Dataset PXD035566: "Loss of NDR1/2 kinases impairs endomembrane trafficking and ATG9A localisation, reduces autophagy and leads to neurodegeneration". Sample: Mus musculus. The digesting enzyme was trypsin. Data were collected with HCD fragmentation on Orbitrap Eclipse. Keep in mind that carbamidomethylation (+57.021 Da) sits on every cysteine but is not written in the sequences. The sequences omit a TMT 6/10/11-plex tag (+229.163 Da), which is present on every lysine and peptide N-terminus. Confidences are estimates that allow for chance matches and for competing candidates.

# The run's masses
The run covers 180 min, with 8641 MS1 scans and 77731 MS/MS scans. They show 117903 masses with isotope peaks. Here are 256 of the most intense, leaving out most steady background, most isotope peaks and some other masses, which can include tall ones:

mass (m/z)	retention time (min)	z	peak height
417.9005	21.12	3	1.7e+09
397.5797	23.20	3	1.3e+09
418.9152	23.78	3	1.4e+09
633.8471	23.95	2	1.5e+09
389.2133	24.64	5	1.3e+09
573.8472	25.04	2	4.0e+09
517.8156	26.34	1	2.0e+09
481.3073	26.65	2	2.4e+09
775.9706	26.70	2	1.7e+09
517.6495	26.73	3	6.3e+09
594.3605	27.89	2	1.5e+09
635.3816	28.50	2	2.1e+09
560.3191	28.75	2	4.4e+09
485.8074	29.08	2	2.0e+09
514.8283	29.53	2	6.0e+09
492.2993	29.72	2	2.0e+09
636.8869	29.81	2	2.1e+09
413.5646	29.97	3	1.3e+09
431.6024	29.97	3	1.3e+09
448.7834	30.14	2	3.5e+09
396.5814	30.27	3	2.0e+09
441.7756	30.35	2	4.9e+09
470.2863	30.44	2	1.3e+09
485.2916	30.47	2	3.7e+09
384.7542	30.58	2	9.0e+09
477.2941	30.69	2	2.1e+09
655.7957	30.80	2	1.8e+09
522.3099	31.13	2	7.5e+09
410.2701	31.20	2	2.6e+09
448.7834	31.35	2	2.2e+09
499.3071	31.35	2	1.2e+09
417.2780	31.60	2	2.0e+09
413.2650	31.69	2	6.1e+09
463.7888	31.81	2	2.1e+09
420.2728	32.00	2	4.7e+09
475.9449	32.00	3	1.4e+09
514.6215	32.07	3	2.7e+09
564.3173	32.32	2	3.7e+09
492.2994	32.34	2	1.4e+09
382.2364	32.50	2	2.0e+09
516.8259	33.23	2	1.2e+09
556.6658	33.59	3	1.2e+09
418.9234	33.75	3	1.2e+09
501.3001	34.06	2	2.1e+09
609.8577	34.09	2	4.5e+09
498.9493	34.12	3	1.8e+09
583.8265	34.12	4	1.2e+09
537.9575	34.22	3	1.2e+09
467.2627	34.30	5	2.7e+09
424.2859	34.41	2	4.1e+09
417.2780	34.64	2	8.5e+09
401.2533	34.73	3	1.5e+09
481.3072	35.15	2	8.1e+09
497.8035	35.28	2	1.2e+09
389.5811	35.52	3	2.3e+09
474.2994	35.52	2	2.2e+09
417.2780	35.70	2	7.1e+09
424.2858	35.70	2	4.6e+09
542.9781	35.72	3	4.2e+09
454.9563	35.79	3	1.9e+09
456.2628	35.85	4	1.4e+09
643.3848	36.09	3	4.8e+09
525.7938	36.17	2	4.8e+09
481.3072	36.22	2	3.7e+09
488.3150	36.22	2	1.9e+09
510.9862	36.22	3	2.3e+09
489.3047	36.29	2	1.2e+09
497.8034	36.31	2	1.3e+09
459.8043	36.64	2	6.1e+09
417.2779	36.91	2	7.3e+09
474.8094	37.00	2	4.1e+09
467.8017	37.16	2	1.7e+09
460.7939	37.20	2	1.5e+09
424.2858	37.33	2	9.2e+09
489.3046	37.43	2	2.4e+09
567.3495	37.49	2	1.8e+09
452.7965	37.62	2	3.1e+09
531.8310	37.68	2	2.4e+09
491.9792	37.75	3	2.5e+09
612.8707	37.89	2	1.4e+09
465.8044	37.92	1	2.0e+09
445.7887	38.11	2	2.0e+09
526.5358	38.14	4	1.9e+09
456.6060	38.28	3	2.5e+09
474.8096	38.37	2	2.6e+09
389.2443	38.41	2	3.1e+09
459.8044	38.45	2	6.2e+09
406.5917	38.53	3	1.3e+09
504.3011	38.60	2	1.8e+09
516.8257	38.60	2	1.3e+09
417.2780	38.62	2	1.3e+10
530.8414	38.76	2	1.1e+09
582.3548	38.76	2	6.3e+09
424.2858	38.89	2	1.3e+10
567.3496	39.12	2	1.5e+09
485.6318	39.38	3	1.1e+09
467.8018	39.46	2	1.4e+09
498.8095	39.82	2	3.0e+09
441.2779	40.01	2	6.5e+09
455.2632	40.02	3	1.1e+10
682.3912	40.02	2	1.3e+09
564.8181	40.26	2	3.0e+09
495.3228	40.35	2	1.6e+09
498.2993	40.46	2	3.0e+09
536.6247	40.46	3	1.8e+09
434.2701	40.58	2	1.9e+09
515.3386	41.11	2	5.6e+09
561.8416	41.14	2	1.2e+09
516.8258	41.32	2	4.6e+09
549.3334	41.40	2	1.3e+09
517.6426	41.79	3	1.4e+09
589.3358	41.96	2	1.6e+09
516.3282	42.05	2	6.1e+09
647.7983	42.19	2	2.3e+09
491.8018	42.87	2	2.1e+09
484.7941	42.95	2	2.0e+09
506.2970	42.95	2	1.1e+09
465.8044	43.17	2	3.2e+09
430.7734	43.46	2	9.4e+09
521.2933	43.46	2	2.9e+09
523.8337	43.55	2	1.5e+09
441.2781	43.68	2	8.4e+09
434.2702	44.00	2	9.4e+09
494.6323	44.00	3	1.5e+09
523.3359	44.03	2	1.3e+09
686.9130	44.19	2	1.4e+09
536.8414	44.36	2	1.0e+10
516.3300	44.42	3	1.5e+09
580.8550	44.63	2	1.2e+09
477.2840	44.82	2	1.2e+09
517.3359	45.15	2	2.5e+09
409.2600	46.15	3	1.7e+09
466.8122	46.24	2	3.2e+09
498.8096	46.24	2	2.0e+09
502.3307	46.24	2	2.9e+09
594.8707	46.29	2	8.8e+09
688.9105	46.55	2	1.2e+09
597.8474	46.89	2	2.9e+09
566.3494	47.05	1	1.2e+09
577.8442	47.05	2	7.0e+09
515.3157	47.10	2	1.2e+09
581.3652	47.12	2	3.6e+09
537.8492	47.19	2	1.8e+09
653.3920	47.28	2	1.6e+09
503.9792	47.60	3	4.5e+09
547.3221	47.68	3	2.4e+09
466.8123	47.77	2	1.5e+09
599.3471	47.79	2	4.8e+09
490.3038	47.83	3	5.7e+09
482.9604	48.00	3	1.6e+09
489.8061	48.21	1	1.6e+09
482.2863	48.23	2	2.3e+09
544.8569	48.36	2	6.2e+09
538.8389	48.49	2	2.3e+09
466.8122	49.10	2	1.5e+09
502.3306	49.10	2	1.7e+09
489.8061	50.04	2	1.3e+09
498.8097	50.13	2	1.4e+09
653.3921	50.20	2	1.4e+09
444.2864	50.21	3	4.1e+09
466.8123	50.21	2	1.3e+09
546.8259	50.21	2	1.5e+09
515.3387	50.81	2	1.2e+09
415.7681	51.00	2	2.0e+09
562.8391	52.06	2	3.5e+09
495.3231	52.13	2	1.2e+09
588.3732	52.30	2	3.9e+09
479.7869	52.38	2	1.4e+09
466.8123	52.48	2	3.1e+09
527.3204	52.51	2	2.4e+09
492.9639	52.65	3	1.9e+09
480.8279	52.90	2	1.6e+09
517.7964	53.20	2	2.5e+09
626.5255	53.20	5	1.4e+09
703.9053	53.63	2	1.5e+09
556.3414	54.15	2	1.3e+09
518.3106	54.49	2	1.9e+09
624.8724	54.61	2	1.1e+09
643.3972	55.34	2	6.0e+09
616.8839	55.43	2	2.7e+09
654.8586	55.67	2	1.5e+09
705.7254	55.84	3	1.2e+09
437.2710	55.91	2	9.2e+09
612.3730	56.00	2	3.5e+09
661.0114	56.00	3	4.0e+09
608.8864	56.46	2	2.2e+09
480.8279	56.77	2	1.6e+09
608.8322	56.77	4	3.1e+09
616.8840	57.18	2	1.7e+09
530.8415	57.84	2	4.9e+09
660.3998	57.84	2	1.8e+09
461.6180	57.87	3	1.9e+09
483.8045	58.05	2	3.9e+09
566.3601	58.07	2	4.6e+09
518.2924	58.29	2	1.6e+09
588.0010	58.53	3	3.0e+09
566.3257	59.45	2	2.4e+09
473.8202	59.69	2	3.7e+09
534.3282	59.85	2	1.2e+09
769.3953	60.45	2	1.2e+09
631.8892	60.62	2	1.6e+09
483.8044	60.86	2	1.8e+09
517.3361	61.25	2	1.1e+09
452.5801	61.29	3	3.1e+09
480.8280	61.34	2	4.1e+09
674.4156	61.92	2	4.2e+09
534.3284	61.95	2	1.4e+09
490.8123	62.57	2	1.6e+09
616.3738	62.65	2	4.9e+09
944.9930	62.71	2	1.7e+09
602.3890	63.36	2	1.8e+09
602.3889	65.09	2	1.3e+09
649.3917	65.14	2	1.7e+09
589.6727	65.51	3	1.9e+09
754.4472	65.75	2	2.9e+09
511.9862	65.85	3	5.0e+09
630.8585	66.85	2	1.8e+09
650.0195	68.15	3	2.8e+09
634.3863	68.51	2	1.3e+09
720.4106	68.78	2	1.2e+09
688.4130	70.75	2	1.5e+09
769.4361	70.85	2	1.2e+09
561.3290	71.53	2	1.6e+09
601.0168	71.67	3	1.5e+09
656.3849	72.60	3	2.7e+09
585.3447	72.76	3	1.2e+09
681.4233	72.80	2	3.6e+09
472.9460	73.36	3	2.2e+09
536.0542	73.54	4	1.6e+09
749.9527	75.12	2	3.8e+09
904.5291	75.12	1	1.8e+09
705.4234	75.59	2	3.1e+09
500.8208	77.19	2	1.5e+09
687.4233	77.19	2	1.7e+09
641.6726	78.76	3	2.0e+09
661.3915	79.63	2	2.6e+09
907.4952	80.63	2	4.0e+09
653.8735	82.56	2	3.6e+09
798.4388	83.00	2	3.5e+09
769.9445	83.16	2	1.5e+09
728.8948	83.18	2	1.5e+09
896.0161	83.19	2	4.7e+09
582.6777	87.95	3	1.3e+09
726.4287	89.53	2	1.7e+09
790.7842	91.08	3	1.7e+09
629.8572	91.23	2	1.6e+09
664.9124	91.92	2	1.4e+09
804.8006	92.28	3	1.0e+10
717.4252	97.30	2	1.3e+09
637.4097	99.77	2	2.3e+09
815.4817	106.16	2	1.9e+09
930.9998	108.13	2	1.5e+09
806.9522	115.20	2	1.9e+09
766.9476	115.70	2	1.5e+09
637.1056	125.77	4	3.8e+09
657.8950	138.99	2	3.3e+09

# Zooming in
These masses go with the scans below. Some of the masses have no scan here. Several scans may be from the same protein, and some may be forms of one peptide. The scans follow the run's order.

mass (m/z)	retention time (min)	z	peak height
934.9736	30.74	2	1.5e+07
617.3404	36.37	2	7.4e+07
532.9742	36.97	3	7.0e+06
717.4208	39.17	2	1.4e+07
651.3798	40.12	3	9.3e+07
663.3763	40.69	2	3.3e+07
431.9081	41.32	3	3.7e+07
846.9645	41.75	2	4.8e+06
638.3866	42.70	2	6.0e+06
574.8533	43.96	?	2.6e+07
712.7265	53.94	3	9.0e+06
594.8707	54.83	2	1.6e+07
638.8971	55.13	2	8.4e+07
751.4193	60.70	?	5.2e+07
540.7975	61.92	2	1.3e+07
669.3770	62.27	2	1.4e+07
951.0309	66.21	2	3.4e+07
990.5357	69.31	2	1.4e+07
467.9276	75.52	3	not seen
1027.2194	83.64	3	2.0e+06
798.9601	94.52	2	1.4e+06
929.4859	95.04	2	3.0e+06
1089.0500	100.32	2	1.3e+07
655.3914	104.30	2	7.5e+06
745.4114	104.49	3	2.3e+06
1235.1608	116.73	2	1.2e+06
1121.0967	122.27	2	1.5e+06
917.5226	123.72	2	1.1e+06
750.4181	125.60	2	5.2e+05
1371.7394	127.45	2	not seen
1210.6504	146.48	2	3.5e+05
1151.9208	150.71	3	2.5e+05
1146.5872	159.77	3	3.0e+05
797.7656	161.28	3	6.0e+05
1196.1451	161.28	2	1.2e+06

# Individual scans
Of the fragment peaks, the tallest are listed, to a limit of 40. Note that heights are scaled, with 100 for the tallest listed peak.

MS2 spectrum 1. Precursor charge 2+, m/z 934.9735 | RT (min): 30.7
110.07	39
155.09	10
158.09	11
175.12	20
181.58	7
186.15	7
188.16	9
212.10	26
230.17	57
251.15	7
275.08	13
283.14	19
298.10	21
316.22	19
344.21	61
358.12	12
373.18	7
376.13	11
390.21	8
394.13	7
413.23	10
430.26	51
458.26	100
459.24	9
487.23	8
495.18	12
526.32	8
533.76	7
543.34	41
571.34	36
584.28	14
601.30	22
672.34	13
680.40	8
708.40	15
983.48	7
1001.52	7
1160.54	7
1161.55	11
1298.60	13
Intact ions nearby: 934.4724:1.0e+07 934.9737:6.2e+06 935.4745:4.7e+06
Plausible peptides: unknown

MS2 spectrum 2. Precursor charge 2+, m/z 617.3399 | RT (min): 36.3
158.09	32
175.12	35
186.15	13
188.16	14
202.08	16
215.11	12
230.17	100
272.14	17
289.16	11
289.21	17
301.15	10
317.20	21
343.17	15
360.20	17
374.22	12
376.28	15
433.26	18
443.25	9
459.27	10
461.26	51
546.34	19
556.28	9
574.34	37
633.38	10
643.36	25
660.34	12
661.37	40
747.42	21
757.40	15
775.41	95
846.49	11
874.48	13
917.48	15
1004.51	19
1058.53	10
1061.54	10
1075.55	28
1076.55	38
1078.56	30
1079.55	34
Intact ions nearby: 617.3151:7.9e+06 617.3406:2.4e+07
Plausible peptides:
1. SGSLSNVAGGR [confident]
From: Caskin-1 (Caskin1, Q6P9K8)
Identified fragments: y1 at 175.12; y3 at 289.16; y4 at 360.20; y5 at 459.27; y7 at 660.34; y10 at 917.48; b1 at 317.20; b2 at 374.22; b3 at 461.26; b4 at 574.34; b5 at 661.37; b6 at 775.41; b7 at 874.48; y1-17 at 158.09; y2-17 at 215.11; y3-17 at 272.14; y4-17 at 343.17; y6-17 at 556.28; b3-18 at 443.25; b5-18 at 643.36; b6-18 at 757.40; a1 at 289.21; a3 at 433.26; a4 at 546.34; a5 at 633.38; a6 at 747.42; a7 at 846.49; internal SN at 202.08; internal SNV at 301.15; cleaved tag at 230.17

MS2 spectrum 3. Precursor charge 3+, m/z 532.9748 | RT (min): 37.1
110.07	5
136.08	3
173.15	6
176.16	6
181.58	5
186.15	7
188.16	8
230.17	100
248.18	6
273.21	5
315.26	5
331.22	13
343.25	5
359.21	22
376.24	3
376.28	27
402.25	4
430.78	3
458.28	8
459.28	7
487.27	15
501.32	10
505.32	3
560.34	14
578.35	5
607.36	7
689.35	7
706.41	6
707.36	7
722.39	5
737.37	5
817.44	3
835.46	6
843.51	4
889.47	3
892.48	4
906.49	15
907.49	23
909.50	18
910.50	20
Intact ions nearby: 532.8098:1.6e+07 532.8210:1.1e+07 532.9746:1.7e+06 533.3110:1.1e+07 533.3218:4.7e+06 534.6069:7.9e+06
Plausible peptides:
1. ATYGDTINRK [possible]
From: Sorting nexin-13 (Snx13, Q6PHS6), if the peptide is right
Identified fragments: y1 at 376.28; y5^2 at 430.78; b2 at 402.25; b5 at 737.37; y5-17 at 843.51; a1 at 273.21; imm(Y) at 136.08; cleaved tag at 230.17

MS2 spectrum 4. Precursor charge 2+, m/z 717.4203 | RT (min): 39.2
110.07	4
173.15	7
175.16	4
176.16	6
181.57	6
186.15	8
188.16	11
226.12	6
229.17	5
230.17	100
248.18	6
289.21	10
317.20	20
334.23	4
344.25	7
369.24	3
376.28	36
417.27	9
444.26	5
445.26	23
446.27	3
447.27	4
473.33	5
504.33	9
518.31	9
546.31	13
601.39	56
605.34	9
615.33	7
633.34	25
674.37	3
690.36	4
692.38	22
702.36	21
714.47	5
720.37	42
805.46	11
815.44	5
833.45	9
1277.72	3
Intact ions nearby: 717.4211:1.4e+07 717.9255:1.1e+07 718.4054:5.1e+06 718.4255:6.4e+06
Plausible peptides:
1. SQTSSIPQK [confident]
From: Ubiquitin-associated protein 2-like (Ubap2l, Q80X50)
Identified fragments: y1 at 376.28; y2 at 504.33; y3 at 601.39; y4 at 714.47; b1 at 317.20; b2 at 445.26; b3 at 546.31; b4 at 633.34; b5 at 720.37; b6 at 833.45; b4-18 at 615.33; b5-18 at 702.36; b6-18 at 815.44; a1 at 289.21; a2 at 417.27; a3 at 518.31; a4 at 605.34; a5 at 692.38; a6 at 805.46; internal PQ at 226.12; cleaved tag at 230.17

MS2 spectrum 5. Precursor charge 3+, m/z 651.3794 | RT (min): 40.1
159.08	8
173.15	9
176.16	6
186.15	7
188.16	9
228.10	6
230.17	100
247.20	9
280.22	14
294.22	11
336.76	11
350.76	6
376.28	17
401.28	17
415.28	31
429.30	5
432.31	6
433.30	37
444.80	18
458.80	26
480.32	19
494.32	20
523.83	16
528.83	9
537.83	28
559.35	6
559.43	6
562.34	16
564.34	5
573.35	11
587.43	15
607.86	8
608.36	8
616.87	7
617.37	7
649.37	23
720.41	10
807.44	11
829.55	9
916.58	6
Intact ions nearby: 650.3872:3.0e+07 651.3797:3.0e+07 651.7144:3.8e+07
Plausible peptides:
1. KLESASASASEGK [confident]
From: Caskin-1 (Caskin1, Q6P9K8)
Identified fragments: y1 at 376.28; y2 at 433.30; y3 at 562.34; y4 at 649.37; y5 at 720.41; y6 at 807.44; b1 at 587.43; b1^2 at 294.22; b2^2 at 350.76; b3 at 829.55; b3^2 at 415.28; b4 at 916.58; b4^2 at 458.80; b5^2 at 494.32; b6^2 at 537.83; b7^2 at 573.35; b8^2 at 616.87; b6-18^2 at 528.83; b7-18^2 at 564.34; b8-18^2 at 607.86; a1 at 559.43; internal SA at 159.08; cleaved tag at 230.17; b8-18^2 isotope at 608.36; b8^2 isotope at 617.37

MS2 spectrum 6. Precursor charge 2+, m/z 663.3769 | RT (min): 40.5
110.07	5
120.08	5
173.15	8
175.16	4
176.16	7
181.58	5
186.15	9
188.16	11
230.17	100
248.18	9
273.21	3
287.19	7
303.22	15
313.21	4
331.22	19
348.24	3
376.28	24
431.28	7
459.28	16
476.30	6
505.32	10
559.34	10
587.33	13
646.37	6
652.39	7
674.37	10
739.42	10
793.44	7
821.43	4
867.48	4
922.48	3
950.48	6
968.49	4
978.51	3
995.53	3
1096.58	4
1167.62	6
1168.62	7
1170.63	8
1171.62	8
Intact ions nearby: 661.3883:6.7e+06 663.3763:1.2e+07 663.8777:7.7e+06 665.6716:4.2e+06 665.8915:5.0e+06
Plausible peptides:
1. TQQSFEK [confident]
From: Ubiquitin-associated protein 2-like (Ubap2l, Q80X50)
Identified fragments: y1 at 376.28; y2 at 505.32; y3 at 652.39; y4 at 739.42; y5 at 867.48; y6 at 995.53; b1 at 331.22; b2 at 459.28; b3 at 587.33; b4 at 674.37; b5 at 821.43; b6 at 950.48; y6-17 at 978.51; a1 at 303.22; a2 at 431.28; a3 at 559.34; a4 at 646.37; a5 at 793.44; a6 at 922.48; imm(F) at 120.08; cleaved tag at 230.17

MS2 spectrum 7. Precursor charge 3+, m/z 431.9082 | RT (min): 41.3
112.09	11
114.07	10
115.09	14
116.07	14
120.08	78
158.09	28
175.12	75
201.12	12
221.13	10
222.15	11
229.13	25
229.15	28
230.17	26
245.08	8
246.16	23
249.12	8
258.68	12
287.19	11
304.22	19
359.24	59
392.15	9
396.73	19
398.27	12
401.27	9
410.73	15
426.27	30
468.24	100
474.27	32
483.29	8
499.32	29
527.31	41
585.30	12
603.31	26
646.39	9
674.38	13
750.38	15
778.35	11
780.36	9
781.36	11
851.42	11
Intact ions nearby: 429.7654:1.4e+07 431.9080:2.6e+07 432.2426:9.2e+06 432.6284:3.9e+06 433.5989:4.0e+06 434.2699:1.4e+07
Plausible peptides:
1. GRTFEDIAR [confident]
From: Solute carrier family 2, facilitated glucose transporter member 3 (Slc2a3, P32037)
Identified fragments: y1 at 175.12; y2 at 246.16; y3 at 359.24; y4 at 474.27; y5 at 603.31; y6 at 750.38; y7 at 851.42; b1 at 287.19; b2^2 at 222.15; b5^2 at 410.73; b6^2 at 468.24; y1-17 at 158.09; y2-17 at 229.13; y5-18 at 585.30; b2-17 at 426.27; b3-17 at 527.31; b4-17 at 674.38; internal TF-28 at 221.13; internal ED at 245.08; internal TF at 249.12; internal FED at 392.15; imm(R-17) at 112.09; imm(F) at 120.08; cleaved tag at 230.17

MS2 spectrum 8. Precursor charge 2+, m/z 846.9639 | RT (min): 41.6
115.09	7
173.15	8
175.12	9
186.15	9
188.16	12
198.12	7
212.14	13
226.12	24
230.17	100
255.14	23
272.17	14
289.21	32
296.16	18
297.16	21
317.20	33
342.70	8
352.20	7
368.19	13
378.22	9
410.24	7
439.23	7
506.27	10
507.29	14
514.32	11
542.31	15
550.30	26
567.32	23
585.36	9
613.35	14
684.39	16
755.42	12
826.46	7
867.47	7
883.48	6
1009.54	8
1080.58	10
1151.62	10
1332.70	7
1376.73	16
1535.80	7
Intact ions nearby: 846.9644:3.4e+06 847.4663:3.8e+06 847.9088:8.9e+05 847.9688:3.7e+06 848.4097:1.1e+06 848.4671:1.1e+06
Plausible peptides:
1. SPQAAAAGATAPPTPR [confident]
From: Vezatin (Vezt, Q3ZK22)
Identified fragments: y1 at 175.12; y2 at 272.17; y5 at 567.32; y9 at 867.47; y11 at 1009.54; y12 at 1080.58; y13 at 1151.62; y15 at 1376.73; b1 at 317.20; b3 at 542.31; b4 at 613.35; b5 at 684.39; b6 at 755.42; b7 at 826.46; b8 at 883.48; y2-17 at 255.14; y5-17 at 550.30; a1 at 289.21; a3 at 514.32; a4 at 585.36; internal PQ-28 at 198.12; internal PQ at 226.12; internal PPT at 296.16; internal PQA at 297.16; internal PQAA at 368.19; internal PQAAA at 439.23; cleaved tag at 230.17

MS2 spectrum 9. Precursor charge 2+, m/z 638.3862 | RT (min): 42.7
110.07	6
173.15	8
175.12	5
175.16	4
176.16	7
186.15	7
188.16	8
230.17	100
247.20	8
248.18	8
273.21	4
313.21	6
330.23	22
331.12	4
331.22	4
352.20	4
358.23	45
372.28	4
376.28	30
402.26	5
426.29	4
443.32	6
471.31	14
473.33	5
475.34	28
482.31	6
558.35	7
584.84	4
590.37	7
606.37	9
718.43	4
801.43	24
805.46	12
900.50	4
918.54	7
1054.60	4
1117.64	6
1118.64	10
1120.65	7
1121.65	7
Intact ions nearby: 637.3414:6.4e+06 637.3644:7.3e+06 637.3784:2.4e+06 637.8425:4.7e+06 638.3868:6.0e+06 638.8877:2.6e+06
Plausible peptides:
1. QISQDVK [confident]
From: AMP deaminase 2 (Ampd2, Q9DBT5)
Identified fragments: y1 at 376.28; y2 at 475.34; y3 at 590.37; y4 at 718.43; y5 at 805.46; y6 at 918.54; b1 at 358.23; b2 at 471.31; b3 at 558.35; b5 at 801.43; b6 at 900.50; a1 at 330.23; a2 at 443.32; internal SQD at 331.12; cleaved tag at 230.17

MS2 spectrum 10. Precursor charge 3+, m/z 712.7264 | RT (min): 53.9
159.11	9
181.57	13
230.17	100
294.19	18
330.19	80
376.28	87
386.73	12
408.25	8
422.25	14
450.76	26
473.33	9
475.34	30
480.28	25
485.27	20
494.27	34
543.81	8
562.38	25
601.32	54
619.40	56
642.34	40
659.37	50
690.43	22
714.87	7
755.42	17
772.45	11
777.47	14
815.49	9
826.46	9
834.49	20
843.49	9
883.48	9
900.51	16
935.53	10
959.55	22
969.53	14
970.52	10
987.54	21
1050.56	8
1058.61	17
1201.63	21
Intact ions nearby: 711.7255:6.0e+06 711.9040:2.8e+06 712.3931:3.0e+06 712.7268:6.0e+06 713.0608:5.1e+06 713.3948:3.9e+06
Plausible peptides:
1. RASDLAGSVDTGSAGSVK [confident]
From: Caskin-1 (Caskin1, Q6P9K8)
Identified fragments: y1 at 376.28; y2 at 475.34; y3 at 562.38; y4 at 619.40; y5 at 690.43; y6 at 777.47; y7 at 834.49; y8 at 935.53; y9 at 1050.56; b4 at 659.37; b4^2 at 330.19; b5 at 772.45; b5^2 at 386.73; b6 at 843.49; b6^2 at 422.25; b7 at 900.51; b7^2 at 450.76; b8 at 987.54; b8^2 at 494.27; b9^2 at 543.81; b10 at 1201.63; b10^2 at 601.32; b4-17 at 642.34; b5-17 at 755.42; b6-17 at 826.46; b7-17 at 883.48; b8-18 at 969.53; b8-17 at 970.52; b8-18^2 at 485.27; b13-18^2 at 714.87; a6 at 815.49; a8 at 959.55; cleaved tag at 230.17

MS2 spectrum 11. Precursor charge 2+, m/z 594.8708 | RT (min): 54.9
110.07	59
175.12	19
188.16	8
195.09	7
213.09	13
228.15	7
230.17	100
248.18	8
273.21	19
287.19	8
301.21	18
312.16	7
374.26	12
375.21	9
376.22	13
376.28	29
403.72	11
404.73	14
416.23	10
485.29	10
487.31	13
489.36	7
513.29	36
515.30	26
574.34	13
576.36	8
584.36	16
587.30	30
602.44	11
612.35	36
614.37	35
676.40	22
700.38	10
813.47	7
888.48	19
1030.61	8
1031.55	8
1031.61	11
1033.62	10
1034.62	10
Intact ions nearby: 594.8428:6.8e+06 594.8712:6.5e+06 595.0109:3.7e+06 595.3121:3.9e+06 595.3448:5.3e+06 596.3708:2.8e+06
Plausible peptides:
1. GQGDLLK [probable]
From: Inactive phospholipase C-like protein 1 (Plcl1, Q3USB7)
Identified fragments: y1 at 376.28; y2 at 489.36; y3 at 602.44; b1 at 287.19; b4 at 587.30; b5 at 700.38; b6 at 813.47; cleaved tag at 230.17

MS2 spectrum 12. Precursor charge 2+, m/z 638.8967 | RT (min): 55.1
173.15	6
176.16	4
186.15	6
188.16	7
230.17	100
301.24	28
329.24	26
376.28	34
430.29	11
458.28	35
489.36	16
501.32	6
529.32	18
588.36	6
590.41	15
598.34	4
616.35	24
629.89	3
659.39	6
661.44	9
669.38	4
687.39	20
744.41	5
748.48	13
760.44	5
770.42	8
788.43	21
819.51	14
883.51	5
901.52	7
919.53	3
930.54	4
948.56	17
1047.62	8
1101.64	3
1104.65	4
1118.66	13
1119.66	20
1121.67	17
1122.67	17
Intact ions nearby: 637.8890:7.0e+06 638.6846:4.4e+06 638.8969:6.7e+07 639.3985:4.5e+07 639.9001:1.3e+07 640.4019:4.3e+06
Plausible peptides:
1. VEASATLK [confident]
From: Caskin-1 (Caskin1, Q6P9K8)
Identified fragments: y1 at 376.28; y2 at 489.36; y3 at 590.41; y4 at 661.44; y5 at 748.48; y6 at 819.51; y7 at 948.56; b1 at 329.24; b2 at 458.28; b3 at 529.32; b4 at 616.35; b5 at 687.39; b6 at 788.43; b7 at 901.52; y7-18 at 930.54; b4-18 at 598.34; b5-18 at 669.38; b6-18 at 770.42; b7-18 at 883.51; a1 at 301.24; a2 at 430.29; a3 at 501.32; a4 at 588.36; a5 at 659.39; a6 at 760.44; precursor-18^2 at 629.89; cleaved tag at 230.17

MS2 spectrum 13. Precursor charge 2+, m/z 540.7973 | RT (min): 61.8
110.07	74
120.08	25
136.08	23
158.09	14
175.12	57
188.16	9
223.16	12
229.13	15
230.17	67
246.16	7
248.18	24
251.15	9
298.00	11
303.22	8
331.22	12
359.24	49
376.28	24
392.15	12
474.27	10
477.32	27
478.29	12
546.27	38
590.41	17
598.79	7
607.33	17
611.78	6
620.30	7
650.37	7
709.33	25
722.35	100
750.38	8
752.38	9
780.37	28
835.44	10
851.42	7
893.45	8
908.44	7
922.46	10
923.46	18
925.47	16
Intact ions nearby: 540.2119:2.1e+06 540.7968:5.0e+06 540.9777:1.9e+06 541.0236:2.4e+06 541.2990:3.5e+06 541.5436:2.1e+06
Against scan 7, the neutral mass is about 213.12 Da lighter. Recurring here: scan 7's y1, y2, y3, y4 and y6.
Plausible peptides:
1. TFEDIAR [confident]
From: Solute carrier family 2, facilitated glucose transporter member 3 (Slc2a3, P32037)
Identified fragments: y1 at 175.12; y2 at 246.16; y3 at 359.24; y4 at 474.27; y6 at 750.38; b1 at 331.22; b2 at 478.29; b3 at 607.33; b4 at 722.35; b5 at 835.44; y1-17 at 158.09; y2-17 at 229.13; a1 at 303.22; internal FED at 392.15; imm(F) at 120.08; cleaved tag at 230.17

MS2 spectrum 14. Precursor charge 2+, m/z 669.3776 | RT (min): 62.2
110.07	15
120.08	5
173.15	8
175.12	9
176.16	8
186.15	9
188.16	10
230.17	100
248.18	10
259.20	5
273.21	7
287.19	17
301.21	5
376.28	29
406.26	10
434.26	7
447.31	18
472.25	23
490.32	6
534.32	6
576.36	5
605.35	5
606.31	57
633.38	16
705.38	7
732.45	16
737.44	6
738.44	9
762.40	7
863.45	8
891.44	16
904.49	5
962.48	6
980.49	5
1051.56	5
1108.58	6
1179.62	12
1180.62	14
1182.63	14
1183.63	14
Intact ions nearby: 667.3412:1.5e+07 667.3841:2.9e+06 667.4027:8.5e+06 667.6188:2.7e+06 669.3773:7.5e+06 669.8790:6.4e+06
Plausible peptides:
1. GFGDVGEAK [confident]
From: Ubiquitin-associated protein 2-like (Ubap2l, Q80X50)
Identified fragments: y1 at 376.28; y2 at 447.31; y3 at 576.36; y4 at 633.38; y5 at 732.45; y7 at 904.49; y8 at 1051.56; b1 at 287.19; b2 at 434.26; b4 at 606.31; b5 at 705.38; b6 at 762.40; b7 at 891.44; b8 at 962.48; a1 at 259.20; a2 at 406.26; a7 at 863.45; imm(F) at 120.08; cleaved tag at 230.17

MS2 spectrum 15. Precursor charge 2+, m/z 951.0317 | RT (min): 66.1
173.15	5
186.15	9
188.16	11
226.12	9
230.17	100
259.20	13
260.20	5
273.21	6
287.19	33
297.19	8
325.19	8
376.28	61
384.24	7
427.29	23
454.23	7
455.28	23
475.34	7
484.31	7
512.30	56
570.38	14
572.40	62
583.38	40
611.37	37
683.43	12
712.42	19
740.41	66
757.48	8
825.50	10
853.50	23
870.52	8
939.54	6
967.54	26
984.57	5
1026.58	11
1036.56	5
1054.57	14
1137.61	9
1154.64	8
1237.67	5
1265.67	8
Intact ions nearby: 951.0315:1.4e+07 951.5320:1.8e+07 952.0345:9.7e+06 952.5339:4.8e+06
Plausible peptides:
1. GPAGVELNSM[Oxidation]QPVK [confident]
From: Solute carrier family 2, facilitated glucose transporter member 3 (Slc2a3, P32037)
Identified fragments: y1 at 376.28; y2 at 475.34; y3 at 572.40; b1 at 287.19; b2 at 384.24; b3 at 455.28; b4 at 512.30; b5 at 611.37; b6 at 740.41; b7 at 853.50; b8 at 967.54; b9 at 1054.57; y4-17 at 683.43; y6-64 at 870.52; y7-64 at 984.57; b9-18 at 1036.56; b10-64 at 1137.61; b11-64 at 1265.67; a1 at 259.20; a3 at 427.29; a4 at 484.31; a5 at 583.38; a6 at 712.42; a7 at 825.50; a8 at 939.54; a9 at 1026.58; internal QP at 226.12; internal QPV at 325.19; internal PAGVE at 454.23; cleaved tag at 230.17

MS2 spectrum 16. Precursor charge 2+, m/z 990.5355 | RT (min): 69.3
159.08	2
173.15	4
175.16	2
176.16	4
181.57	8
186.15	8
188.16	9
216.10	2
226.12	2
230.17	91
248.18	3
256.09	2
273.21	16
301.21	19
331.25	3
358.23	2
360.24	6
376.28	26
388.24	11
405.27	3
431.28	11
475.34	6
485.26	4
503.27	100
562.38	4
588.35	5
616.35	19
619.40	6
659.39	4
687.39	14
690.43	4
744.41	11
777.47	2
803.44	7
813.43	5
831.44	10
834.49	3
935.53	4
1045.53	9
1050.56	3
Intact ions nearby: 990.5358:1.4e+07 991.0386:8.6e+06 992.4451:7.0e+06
Relative to scan 10, this peptide measures about 156.10 Da lighter. The peaks in common include scan 10's y2, y3, y4, y5, y6, y7, y8 and y9. Moved by the same mass: scan 10's b4 to 503.27 (b3 here), b5 to 616.35 (b4 here), b6 to 687.39 (b5 here), b7 to 744.41 (b6 here), b8 to 831.44 (b7 here).
Plausible peptides:
1. ASDLAGSVDTGSAGSVK [confident]
From: Caskin-1 (Caskin1, Q6P9K8)
Identified fragments: y1 at 376.28; y2 at 475.34; y3 at 562.38; y4 at 619.40; y5 at 690.43; y6 at 777.47; y7 at 834.49; y8 at 935.53; y9 at 1050.56; b1 at 301.21; b2 at 388.24; b3 at 503.27; b4 at 616.35; b5 at 687.39; b6 at 744.41; b7 at 831.44; b9 at 1045.53; b3-18 at 485.26; b7-18 at 813.43; a1 at 273.21; a2 at 360.24; a4 at 588.35; a5 at 659.39; a7 at 803.44; internal TG at 159.08; internal AGS at 216.10; cleaved tag at 230.17

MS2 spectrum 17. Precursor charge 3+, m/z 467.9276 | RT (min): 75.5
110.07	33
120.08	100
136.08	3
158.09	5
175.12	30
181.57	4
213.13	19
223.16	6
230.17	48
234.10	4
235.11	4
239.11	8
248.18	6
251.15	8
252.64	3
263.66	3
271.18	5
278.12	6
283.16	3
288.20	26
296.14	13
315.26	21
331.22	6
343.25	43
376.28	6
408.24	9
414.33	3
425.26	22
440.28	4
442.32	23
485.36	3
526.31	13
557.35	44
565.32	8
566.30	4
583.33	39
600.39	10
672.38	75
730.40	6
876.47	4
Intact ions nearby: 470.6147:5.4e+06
Plausible peptides:
1. IVDDFGTHLR [confident]
From: Sorting nexin-13 (Snx13, Q6PHS6)
Identified fragments: y1 at 175.12; y2 at 288.20; y3 at 425.26; y3^2 at 213.13; y4 at 526.31; y4^2 at 263.66; y5 at 583.33; y6 at 730.40; b1 at 343.25; b2 at 442.32; b3 at 557.35; b4 at 672.38; b6 at 876.47; y1-17 at 158.09; y2-17 at 271.18; y3-17 at 408.24; y5-18 at 565.32; y5-17 at 566.30; y5-18^2 at 283.16; a1 at 315.26; a2 at 414.33; internal HL-28 at 223.16; internal TH at 239.11; internal HL at 251.15; internal GTH-18 at 278.12; internal GTH at 296.14; imm(H) at 110.07; imm(F) at 120.08; cleaved tag at 230.17

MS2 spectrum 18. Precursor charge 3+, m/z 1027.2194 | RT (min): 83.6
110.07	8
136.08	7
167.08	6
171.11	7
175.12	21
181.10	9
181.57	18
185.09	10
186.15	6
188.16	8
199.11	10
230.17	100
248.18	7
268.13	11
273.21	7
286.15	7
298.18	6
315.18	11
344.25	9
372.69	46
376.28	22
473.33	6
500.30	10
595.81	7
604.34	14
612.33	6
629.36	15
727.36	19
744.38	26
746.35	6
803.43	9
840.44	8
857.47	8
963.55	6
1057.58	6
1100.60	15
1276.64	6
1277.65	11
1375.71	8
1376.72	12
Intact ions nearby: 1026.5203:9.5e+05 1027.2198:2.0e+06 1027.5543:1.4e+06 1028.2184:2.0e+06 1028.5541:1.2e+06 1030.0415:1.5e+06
Plausible peptides:
1. AKEPDTGPEPPPPLSVYQNGTATVR [possible]
From: Caskin-1 (Caskin1, Q6P9K8), if the peptide is right
Identified fragments: y1 at 175.12; y6 at 604.34; b5^2 at 500.30; y16-17^2 at 840.44; a1 at 273.21; imm(Y) at 136.08; cleaved tag at 230.17

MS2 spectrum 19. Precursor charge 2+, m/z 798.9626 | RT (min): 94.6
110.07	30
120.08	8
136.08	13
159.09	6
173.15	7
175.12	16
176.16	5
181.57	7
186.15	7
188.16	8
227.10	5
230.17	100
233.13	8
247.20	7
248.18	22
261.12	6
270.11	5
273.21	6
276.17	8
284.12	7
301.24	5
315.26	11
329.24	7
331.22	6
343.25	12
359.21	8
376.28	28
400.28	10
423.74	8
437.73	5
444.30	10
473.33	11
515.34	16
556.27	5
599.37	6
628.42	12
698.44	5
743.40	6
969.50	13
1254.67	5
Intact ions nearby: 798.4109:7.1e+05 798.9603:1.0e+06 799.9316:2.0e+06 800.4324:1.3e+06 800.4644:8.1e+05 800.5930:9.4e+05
Plausible peptides:
1. LTAIPEGIPAETR [confident]
From: Leucine-rich repeat and immunoglobulin-like domain-containing nogo receptor-interacting protein 3 (Lingo3, Q6GQU6)
Identified fragments: y1 at 175.12; y2 at 276.17; y7 at 743.40; y9 at 969.50; y12 at 1254.67; b1 at 343.25; b2 at 444.30; b3 at 515.34; b4 at 628.42; y5-17 at 556.27; a1 at 315.26; internal PEG at 284.12; cleaved tag at 230.17

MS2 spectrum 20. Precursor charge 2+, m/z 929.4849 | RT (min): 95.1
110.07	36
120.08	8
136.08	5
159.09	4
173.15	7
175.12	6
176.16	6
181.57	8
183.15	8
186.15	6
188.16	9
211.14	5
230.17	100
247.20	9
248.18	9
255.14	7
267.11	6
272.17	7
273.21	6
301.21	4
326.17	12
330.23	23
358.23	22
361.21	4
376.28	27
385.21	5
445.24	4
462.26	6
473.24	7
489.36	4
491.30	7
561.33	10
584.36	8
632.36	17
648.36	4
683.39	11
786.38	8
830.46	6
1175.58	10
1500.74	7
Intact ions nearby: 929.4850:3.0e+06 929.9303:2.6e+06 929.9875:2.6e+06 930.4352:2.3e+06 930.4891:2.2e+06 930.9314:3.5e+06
Plausible peptides:
1. QPLDFIEGNQNTPR [probable]
From: Inactive phospholipase C-like protein 1 (Plcl1, Q3USB7)
Identified fragments: y1 at 175.12; y2 at 272.17; y7 at 786.38; y10 at 1175.58; y13 at 1500.74; b1 at 358.23; b4 at 683.39; b5 at 830.46; y2-17 at 255.14; a1 at 330.23; internal PLD at 326.17; internal PLDF at 473.24; imm(F) at 120.08; cleaved tag at 230.17

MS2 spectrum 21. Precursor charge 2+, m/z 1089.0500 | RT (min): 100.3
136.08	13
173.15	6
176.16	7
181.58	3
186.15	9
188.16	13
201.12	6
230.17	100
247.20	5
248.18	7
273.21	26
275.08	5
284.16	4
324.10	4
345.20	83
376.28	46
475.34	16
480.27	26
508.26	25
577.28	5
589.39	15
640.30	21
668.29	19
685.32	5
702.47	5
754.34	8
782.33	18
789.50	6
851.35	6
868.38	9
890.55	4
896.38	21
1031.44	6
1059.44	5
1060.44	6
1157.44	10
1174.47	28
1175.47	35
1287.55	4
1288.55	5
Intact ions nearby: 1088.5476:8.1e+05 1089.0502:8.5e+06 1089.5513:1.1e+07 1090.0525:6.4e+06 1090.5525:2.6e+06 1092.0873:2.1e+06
Plausible peptides:
1. DYCNNYDLTSLNVK [confident]
From: Caskin-1 (Caskin1, Q6P9K8)
Identified fragments: y1 at 376.28; y2 at 475.34; y3 at 589.39; y4 at 702.47; y5 at 789.50; y6 at 890.55; b1 at 345.20; b2 at 508.26; b3 at 668.29; b4 at 782.33; b5 at 896.38; b6 at 1059.44; b7 at 1174.47; b8 at 1287.55; b7-17 at 1157.44; a2 at 480.27; a3 at 640.30; a4 at 754.34; a5 at 868.38; a6 at 1031.44; internal SL at 201.12; internal CN at 275.08; internal YC at 324.10; imm(Y) at 136.08; cleaved tag at 230.17; b6 isotope at 1060.44; b7 isotope at 1175.47; b8 isotope at 1288.55

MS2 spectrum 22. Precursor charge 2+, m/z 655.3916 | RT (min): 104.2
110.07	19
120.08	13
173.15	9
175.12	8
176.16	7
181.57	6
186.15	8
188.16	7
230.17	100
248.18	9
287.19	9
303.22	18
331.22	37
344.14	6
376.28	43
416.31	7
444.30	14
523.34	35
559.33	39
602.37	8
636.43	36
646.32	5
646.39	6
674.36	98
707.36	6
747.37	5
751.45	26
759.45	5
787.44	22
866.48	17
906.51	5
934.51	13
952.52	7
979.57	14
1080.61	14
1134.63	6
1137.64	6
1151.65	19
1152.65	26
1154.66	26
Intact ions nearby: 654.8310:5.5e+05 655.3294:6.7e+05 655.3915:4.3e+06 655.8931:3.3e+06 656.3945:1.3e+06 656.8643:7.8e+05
Plausible peptides:
1. TIDDIFK [confident]
From: Inactive phospholipase C-like protein 1 (Plcl1, Q3USB7)
Identified fragments: y1 at 376.28; y2 at 523.34; y3 at 636.43; y4 at 751.45; y5 at 866.48; y6 at 979.57; b1 at 331.22; b2 at 444.30; b3 at 559.33; b4 at 674.36; b5 at 787.44; b6 at 934.51; a1 at 303.22; a2 at 416.31; a5 at 759.45; a6 at 906.51; precursor-18^2 at 646.39; internal IDD at 344.14; imm(F) at 120.08; cleaved tag at 230.17

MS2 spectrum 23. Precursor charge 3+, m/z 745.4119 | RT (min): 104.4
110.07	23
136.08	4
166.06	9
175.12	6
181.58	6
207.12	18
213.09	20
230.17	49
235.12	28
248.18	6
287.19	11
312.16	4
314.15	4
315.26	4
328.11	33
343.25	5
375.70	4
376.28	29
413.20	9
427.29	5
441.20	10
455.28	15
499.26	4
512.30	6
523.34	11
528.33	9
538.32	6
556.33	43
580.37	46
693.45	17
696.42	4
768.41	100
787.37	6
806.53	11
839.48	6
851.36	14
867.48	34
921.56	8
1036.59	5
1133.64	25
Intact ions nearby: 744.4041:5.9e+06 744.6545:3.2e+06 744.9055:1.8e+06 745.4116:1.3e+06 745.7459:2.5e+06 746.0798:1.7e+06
Plausible peptides:
1. GPATPDVPHPDDLIGFK [confident]
From: Superkiller complex protein 2 (Skic2, Q6NZR5)
Identified fragments: y1 at 376.28; y2 at 523.34; y3 at 580.37; y4 at 693.45; y5 at 806.53; y6 at 921.56; y7 at 1036.59; y8 at 1133.64; b1 at 287.19; b3 at 455.28; b4 at 556.33; b6 at 768.41; b7 at 867.48; b4-18 at 538.32; a3 at 427.29; a4 at 528.33; a7 at 839.48; internal PH-28 at 207.12; internal PD at 213.09; internal PH at 235.12; internal PDV at 312.16; internal PDD at 328.11; internal TPDV at 413.20; internal PDDL at 441.20; imm(H) at 110.07; cleaved tag at 230.17

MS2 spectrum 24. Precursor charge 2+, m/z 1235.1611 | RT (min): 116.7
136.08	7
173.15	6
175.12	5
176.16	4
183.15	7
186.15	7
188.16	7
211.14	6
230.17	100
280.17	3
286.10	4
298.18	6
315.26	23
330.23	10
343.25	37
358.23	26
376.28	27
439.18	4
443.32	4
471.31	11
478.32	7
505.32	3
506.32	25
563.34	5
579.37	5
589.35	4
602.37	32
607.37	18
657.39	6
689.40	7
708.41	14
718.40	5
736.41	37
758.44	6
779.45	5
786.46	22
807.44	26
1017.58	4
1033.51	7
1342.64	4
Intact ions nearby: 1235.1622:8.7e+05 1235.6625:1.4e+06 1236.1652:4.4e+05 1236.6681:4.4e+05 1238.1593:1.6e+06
Plausible peptides:
1. LYTEAPLSSESYLPSPEK [confident]
From: Inactive phospholipase C-like protein 1 (Plcl1, Q3USB7)
Identified fragments: y1 at 376.28; y2 at 505.32; y3 at 602.37; y4 at 689.40; y5 at 786.46; b1 at 343.25; b2 at 506.32; b3 at 607.37; b4 at 736.41; b5 at 807.44; b7 at 1017.58; b3-18 at 589.35; b4-18 at 718.40; a1 at 315.26; a2 at 478.32; a3 at 579.37; a4 at 708.41; a5 at 779.45; internal PL-28 at 183.15; internal PL at 211.14; internal PLS-18 at 280.17; internal PLS at 298.18; imm(Y) at 136.08; cleaved tag at 230.17
Further peaks fit a co-eluting peptide: QIWTLEQPPDEAGSAAVCLR (2+, m/z 1235.63): y1 at 175.12; b2 at 471.31; b3 at 657.39; b4 at 758.44; y10 at 1033.51; y13 at 1342.64

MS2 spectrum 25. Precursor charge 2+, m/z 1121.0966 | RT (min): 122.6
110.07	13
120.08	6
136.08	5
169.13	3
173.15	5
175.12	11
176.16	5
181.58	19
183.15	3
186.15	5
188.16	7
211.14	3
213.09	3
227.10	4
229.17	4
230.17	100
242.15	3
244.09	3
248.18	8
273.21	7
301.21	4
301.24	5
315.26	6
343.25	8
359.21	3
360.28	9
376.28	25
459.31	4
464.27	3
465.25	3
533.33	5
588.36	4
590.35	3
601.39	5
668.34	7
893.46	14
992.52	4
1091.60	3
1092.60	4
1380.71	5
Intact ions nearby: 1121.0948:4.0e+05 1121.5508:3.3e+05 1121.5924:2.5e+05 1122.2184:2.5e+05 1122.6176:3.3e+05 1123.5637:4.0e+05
Plausible peptides:
1. LW[Trp->Kynurenin]GTSDVVQEIQEM[Oxidation]K [probable]
From: Solute carrier family 2, facilitated glucose transporter member 3 (Slc2a3, P32037)
Identified fragments: y1 at 376.28; b1 at 343.25; b2 at 533.33; b3 at 590.35; b6 at 893.46; b7 at 992.52; b8 at 1091.60; y2-64 at 459.31; y3-64 at 588.36; a1 at 315.26; cleaved tag at 230.17; b8 isotope at 1092.60

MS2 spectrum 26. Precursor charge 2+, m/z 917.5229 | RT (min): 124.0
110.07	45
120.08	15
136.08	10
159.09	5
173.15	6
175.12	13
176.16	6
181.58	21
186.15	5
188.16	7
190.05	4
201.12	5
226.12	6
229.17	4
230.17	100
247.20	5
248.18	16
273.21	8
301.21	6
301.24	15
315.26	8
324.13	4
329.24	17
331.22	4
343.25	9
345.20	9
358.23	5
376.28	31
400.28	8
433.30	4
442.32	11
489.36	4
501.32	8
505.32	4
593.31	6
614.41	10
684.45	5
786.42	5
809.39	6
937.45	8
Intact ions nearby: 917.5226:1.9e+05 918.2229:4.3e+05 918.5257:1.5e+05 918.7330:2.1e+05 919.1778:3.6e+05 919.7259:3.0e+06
Plausible peptides:
1. VLIEMADTVQEK [probable]
From: Inactive phospholipase C-like protein 1 (Plcl1, Q3USB7)
Identified fragments: y1 at 376.28; y2 at 505.32; b1 at 329.24; b2 at 442.32; b4 at 684.45; a1 at 301.24; cleaved tag at 230.17

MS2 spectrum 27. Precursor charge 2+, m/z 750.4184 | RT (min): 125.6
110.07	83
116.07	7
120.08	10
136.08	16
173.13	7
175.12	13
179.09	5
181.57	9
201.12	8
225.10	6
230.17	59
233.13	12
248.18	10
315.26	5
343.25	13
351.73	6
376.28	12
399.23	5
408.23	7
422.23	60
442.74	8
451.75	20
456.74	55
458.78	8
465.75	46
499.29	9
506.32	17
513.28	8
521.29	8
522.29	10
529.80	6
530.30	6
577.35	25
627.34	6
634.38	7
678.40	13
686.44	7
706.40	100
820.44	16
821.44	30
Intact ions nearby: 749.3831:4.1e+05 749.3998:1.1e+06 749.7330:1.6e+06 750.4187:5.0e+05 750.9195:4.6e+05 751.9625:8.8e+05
Plausible peptides:
1. LYAEHSLLDLP [likely]
From: Ceramide-1-phosphate transfer protein (Cptp, Q8BS40), if the peptide is right
Identified fragments: y1 at 116.07; b1 at 343.25; b2 at 506.32; b3 at 577.35; b4 at 706.40; b5^2 at 422.23; b6^2 at 465.75; b7^2 at 522.29; b6-18^2 at 456.74; b7-18^2 at 513.28; b9-18^2 at 627.34; a1 at 315.26; a4 at 678.40; internal SL-28 at 173.13; internal SL at 201.12; internal HS at 225.10; imm(H) at 110.07; imm(Y) at 136.08; cleaved tag at 230.17

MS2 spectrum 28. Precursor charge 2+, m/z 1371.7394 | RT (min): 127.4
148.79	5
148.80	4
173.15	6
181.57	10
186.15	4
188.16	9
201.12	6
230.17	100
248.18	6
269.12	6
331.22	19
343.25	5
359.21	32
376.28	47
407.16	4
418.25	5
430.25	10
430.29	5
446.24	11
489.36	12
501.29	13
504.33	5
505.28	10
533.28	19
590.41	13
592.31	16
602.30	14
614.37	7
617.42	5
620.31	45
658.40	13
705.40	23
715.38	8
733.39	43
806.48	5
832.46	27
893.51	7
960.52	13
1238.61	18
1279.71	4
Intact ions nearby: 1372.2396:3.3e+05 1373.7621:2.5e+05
Plausible peptides:
1. ESSSLVQYDLIGQTVSSETIK [confident]
From: Gamma-aminobutyric acid receptor subunit alpha-4 (Gabra4, Q9D6F4)
Identified fragments: y1 at 376.28; y2 at 489.36; y3 at 590.41; y5 at 806.48; y6 at 893.51; b1 at 359.21; b2 at 446.24; b3 at 533.28; b4 at 620.31; b5 at 733.39; b6 at 832.46; b7 at 960.52; b9 at 1238.61; b4-18 at 602.30; b5-18 at 715.38; a1 at 331.22; a2 at 418.25; a3 at 505.28; a4 at 592.31; a5 at 705.40; internal SL at 201.12; internal QYD at 407.16; cleaved tag at 230.17

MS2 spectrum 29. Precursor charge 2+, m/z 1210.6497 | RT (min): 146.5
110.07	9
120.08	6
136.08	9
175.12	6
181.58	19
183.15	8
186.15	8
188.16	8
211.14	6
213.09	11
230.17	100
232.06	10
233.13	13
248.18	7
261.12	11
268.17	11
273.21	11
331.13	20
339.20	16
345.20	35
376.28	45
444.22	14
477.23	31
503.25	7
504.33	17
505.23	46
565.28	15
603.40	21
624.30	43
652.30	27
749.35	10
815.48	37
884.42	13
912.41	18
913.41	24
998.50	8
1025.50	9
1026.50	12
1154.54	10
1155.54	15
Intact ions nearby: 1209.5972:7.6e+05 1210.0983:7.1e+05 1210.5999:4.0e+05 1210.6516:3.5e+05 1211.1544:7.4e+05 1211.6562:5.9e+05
Plausible peptides:
1. DCFPYLEPLGAIPDVQK [confident]
From: Inactive phospholipase C-like protein 1 (Plcl1, Q3USB7)
Identified fragments: y1 at 376.28; y2 at 504.33; y3 at 603.40; y5 at 815.48; b1 at 345.20; b2 at 505.23; b3 at 652.30; b4 at 749.35; b5 at 912.41; b6 at 1025.50; b7 at 1154.54; a2 at 477.23; a3 at 624.30; a5 at 884.42; internal PL-28 at 183.15; internal PL at 211.14; internal PD at 213.09; internal PY-28 at 233.13; internal PY at 261.12; internal PLG at 268.17; internal PLGA at 339.20; internal PYLE at 503.25; imm(F) at 120.08; imm(Y) at 136.08; cleaved tag at 230.17

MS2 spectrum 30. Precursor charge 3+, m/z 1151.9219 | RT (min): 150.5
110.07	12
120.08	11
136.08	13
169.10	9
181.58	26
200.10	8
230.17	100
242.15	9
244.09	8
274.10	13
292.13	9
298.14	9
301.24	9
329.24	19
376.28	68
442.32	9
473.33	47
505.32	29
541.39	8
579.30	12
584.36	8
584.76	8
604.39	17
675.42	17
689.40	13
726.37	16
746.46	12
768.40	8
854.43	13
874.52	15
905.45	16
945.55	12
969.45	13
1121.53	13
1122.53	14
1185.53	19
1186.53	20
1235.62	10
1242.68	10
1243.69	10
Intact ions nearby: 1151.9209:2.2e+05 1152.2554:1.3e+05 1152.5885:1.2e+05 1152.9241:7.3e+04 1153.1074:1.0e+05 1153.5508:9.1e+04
Plausible peptides:
1. M[Oxidation]TTFQDSELSGELQAALSGPAEAGAAAVEK [probable]
From: Caskin-1 (Caskin1, Q6P9K8)
Identified fragments: y1 at 376.28; y2 at 505.32; y3 at 604.39; y4 at 675.42; y5 at 746.46; y7 at 874.52; y8 at 945.55; y11 at 1242.68; b3 at 579.30; b4 at 726.37; b5 at 854.43; b6 at 969.45; b8 at 1185.53; b6-64 at 905.45; b8-64 at 1121.53; internal AGA at 200.10; internal AAV at 242.15; internal SGE at 274.10; internal PAE at 298.14; imm(F) at 120.08; cleaved tag at 230.17; b8-64 isotope at 1122.53; b8 isotope at 1186.53; y11 isotope at 1243.69

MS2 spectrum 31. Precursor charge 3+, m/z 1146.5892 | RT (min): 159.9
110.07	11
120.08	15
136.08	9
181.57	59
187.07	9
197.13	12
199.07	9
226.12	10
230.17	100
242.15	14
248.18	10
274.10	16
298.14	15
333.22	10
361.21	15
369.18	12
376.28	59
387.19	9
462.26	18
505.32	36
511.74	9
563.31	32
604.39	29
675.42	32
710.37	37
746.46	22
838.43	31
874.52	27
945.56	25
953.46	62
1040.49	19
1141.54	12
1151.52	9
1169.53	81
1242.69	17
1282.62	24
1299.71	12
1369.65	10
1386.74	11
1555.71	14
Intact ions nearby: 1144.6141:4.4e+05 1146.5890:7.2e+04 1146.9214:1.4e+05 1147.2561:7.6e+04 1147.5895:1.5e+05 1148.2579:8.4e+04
Compared with scan 30, the neutral mass is about 16.00 Da lighter. The peaks in common include that scan's y1, y2, y3, y4, y5, y7, y8 and y11. Moved by the same mass: scan 30's b3 to 563.31, b4 to 710.37, b5 to 838.43, b6 to 953.46, b8 to 1169.53.
Plausible peptides:
1. MTTFQDSELSGELQAALSGPAEAGAAAVEK [confident]
From: Caskin-1 (Caskin1, Q6P9K8)
Identified fragments: y1 at 376.28; y2 at 505.32; y3 at 604.39; y4 at 675.42; y5 at 746.46; y7 at 874.52; y8 at 945.56; y11 at 1242.69; y12 at 1299.71; y13 at 1386.74; b1 at 361.21; b2 at 462.26; b3 at 563.31; b4 at 710.37; b5 at 838.43; b6 at 953.46; b7 at 1040.49; b8 at 1169.53; b9 at 1282.62; b10 at 1369.65; b12 at 1555.71; b8-18 at 1151.52; a1 at 333.22; a8 at 1141.54; internal GE at 187.07; internal GPA at 226.12; internal LQ at 242.15; internal SGE at 274.10; internal PAE at 298.14; internal PAEA at 369.18; internal ELSG at 387.19; imm(F) at 120.08; cleaved tag at 230.17

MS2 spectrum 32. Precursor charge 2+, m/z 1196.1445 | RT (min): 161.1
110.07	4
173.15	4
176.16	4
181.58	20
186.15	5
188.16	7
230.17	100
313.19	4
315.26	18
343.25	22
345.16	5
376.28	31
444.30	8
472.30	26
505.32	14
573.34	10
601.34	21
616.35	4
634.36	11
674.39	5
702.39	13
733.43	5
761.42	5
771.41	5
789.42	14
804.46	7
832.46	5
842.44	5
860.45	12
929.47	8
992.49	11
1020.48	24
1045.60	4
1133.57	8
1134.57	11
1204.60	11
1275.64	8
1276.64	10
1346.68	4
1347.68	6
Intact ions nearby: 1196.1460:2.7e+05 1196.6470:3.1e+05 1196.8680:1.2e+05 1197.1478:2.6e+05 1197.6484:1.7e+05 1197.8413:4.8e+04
Plausible peptides:
1. LEETSACLAAALQAVEEK [confident]
From: Caskin-1 (Caskin1, Q6P9K8)
Identified fragments: y1 at 376.28; y2 at 505.32; y3 at 634.36; y4 at 733.43; y5 at 804.46; y7 at 1045.60; b1 at 343.25; b2 at 472.30; b3 at 601.34; b4 at 702.39; b5 at 789.42; b6 at 860.45; b7 at 1020.48; b8 at 1133.57; b9 at 1204.60; b10 at 1275.64; b11 at 1346.68; y3-18 at 616.35; b5-18 at 771.41; b6-18 at 842.44; a1 at 315.26; a2 at 444.30; a3 at 573.34; a4 at 674.39; a5 at 761.42; a6 at 832.46; a7 at 992.49; internal ALQ at 313.19; internal ACL at 345.16; cleaved tag at 230.17; b8 isotope at 1134.57; b10 isotope at 1276.64; b11 isotope at 1347.68

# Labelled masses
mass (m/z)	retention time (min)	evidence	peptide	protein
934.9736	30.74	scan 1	unlabelled	-
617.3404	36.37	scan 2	SGSLSNVAGGR	Caskin1
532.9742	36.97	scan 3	ATYGDTINRK (uncertain)	Snx13, if the peptide is right
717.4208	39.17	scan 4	SQTSSIPQK	Ubap2l
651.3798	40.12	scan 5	KLESASASASEGK	Caskin1
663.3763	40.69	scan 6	TQQSFEK	Ubap2l
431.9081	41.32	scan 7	GRTFEDIAR	Slc2a3
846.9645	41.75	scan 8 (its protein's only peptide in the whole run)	SPQAAAAGATAPPTPR	Vezt (rests on one peptide)
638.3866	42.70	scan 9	QISQDVK	Ampd2
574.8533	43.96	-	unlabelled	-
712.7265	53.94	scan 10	RASDLAGSVDTGSAGSVK	Caskin1
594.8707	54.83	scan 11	GQGDLLK	Plcl1
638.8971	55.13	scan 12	VEASATLK	Caskin1
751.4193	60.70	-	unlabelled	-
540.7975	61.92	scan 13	TFEDIAR	Slc2a3
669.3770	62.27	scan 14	GFGDVGEAK	Ubap2l
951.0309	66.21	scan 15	GPAGVELNSM[Oxidation]QPVK	Slc2a3
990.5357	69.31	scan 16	ASDLAGSVDTGSAGSVK	Caskin1
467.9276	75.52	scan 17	IVDDFGTHLR	Snx13
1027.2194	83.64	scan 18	AKEPDTGPEPPPPLSVYQNGTATVR (uncertain)	Caskin1, if the peptide is right
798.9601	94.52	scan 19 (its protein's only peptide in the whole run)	LTAIPEGIPAETR	Lingo3 (rests on one peptide)
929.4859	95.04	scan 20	QPLDFIEGNQNTPR	Plcl1
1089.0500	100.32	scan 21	DYCNNYDLTSLNVK	Caskin1
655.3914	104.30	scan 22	TIDDIFK	Plcl1
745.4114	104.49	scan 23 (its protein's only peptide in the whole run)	GPATPDVPHPDDLIGFK	Skic2 (rests on one peptide)
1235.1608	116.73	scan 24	LYTEAPLSSESYLPSPEK	Plcl1
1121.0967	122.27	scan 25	LW[Trp->Kynurenin]GTSDVVQEIQEM[Oxidation]K	Slc2a3
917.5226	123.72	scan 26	VLIEMADTVQEK	Plcl1
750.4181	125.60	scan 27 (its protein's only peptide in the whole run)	LYAEHSLLDLP (uncertain)	Cptp, if the peptide is right (rests on one peptide)
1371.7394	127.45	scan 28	ESSSLVQYDLIGQTVSSETIK	Gabra4
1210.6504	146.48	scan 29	DCFPYLEPLGAIPDVQK	Plcl1
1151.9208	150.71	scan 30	M[Oxidation]TTFQDSELSGELQAALSGPAEAGAAAVEK	Caskin1
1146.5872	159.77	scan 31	MTTFQDSELSGELQAALSGPAEAGAAAVEK	Caskin1
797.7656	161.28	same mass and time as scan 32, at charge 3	LEETSACLAAALQAVEEK	Caskin1
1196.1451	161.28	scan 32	LEETSACLAAALQAVEEK	Caskin1

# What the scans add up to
- Scans 2, 5, 10, 12, 16, 21, 30, 31 and 32: 8 peptides of Caskin-1 (Caskin1, Q6P9K8). These scans cover residues 291-304, 388-398, 464-476, 653-682, 987-1004, 1120-1127 and 1372-1389 of its 1431 residues. Scan 18 may belong here too.
- Scans 4, 6 and 14: 3 peptides of Ubiquitin-associated protein 2-like (Ubap2l, Q80X50). These scans cover residues 365-373, 1009-1015 and 1083-1091 of its 1107 residues.
- Scans 7, 13, 15 and 25: 4 peptides of Solute carrier family 2, facilitated glucose transporter member 3 (Slc2a3, P32037). These scans cover residues 229-243, 455-463 and 474-487 of its 493 residues.
- Scans 11, 20, 22, 24, 26 and 29: 6 peptides of Inactive phospholipase C-like protein 1 (Plcl1, Q3USB7). These scans cover residues 228-241, 516-533, 883-889, 950-966, 981-992 and 1037-1043 of its 1096 residues.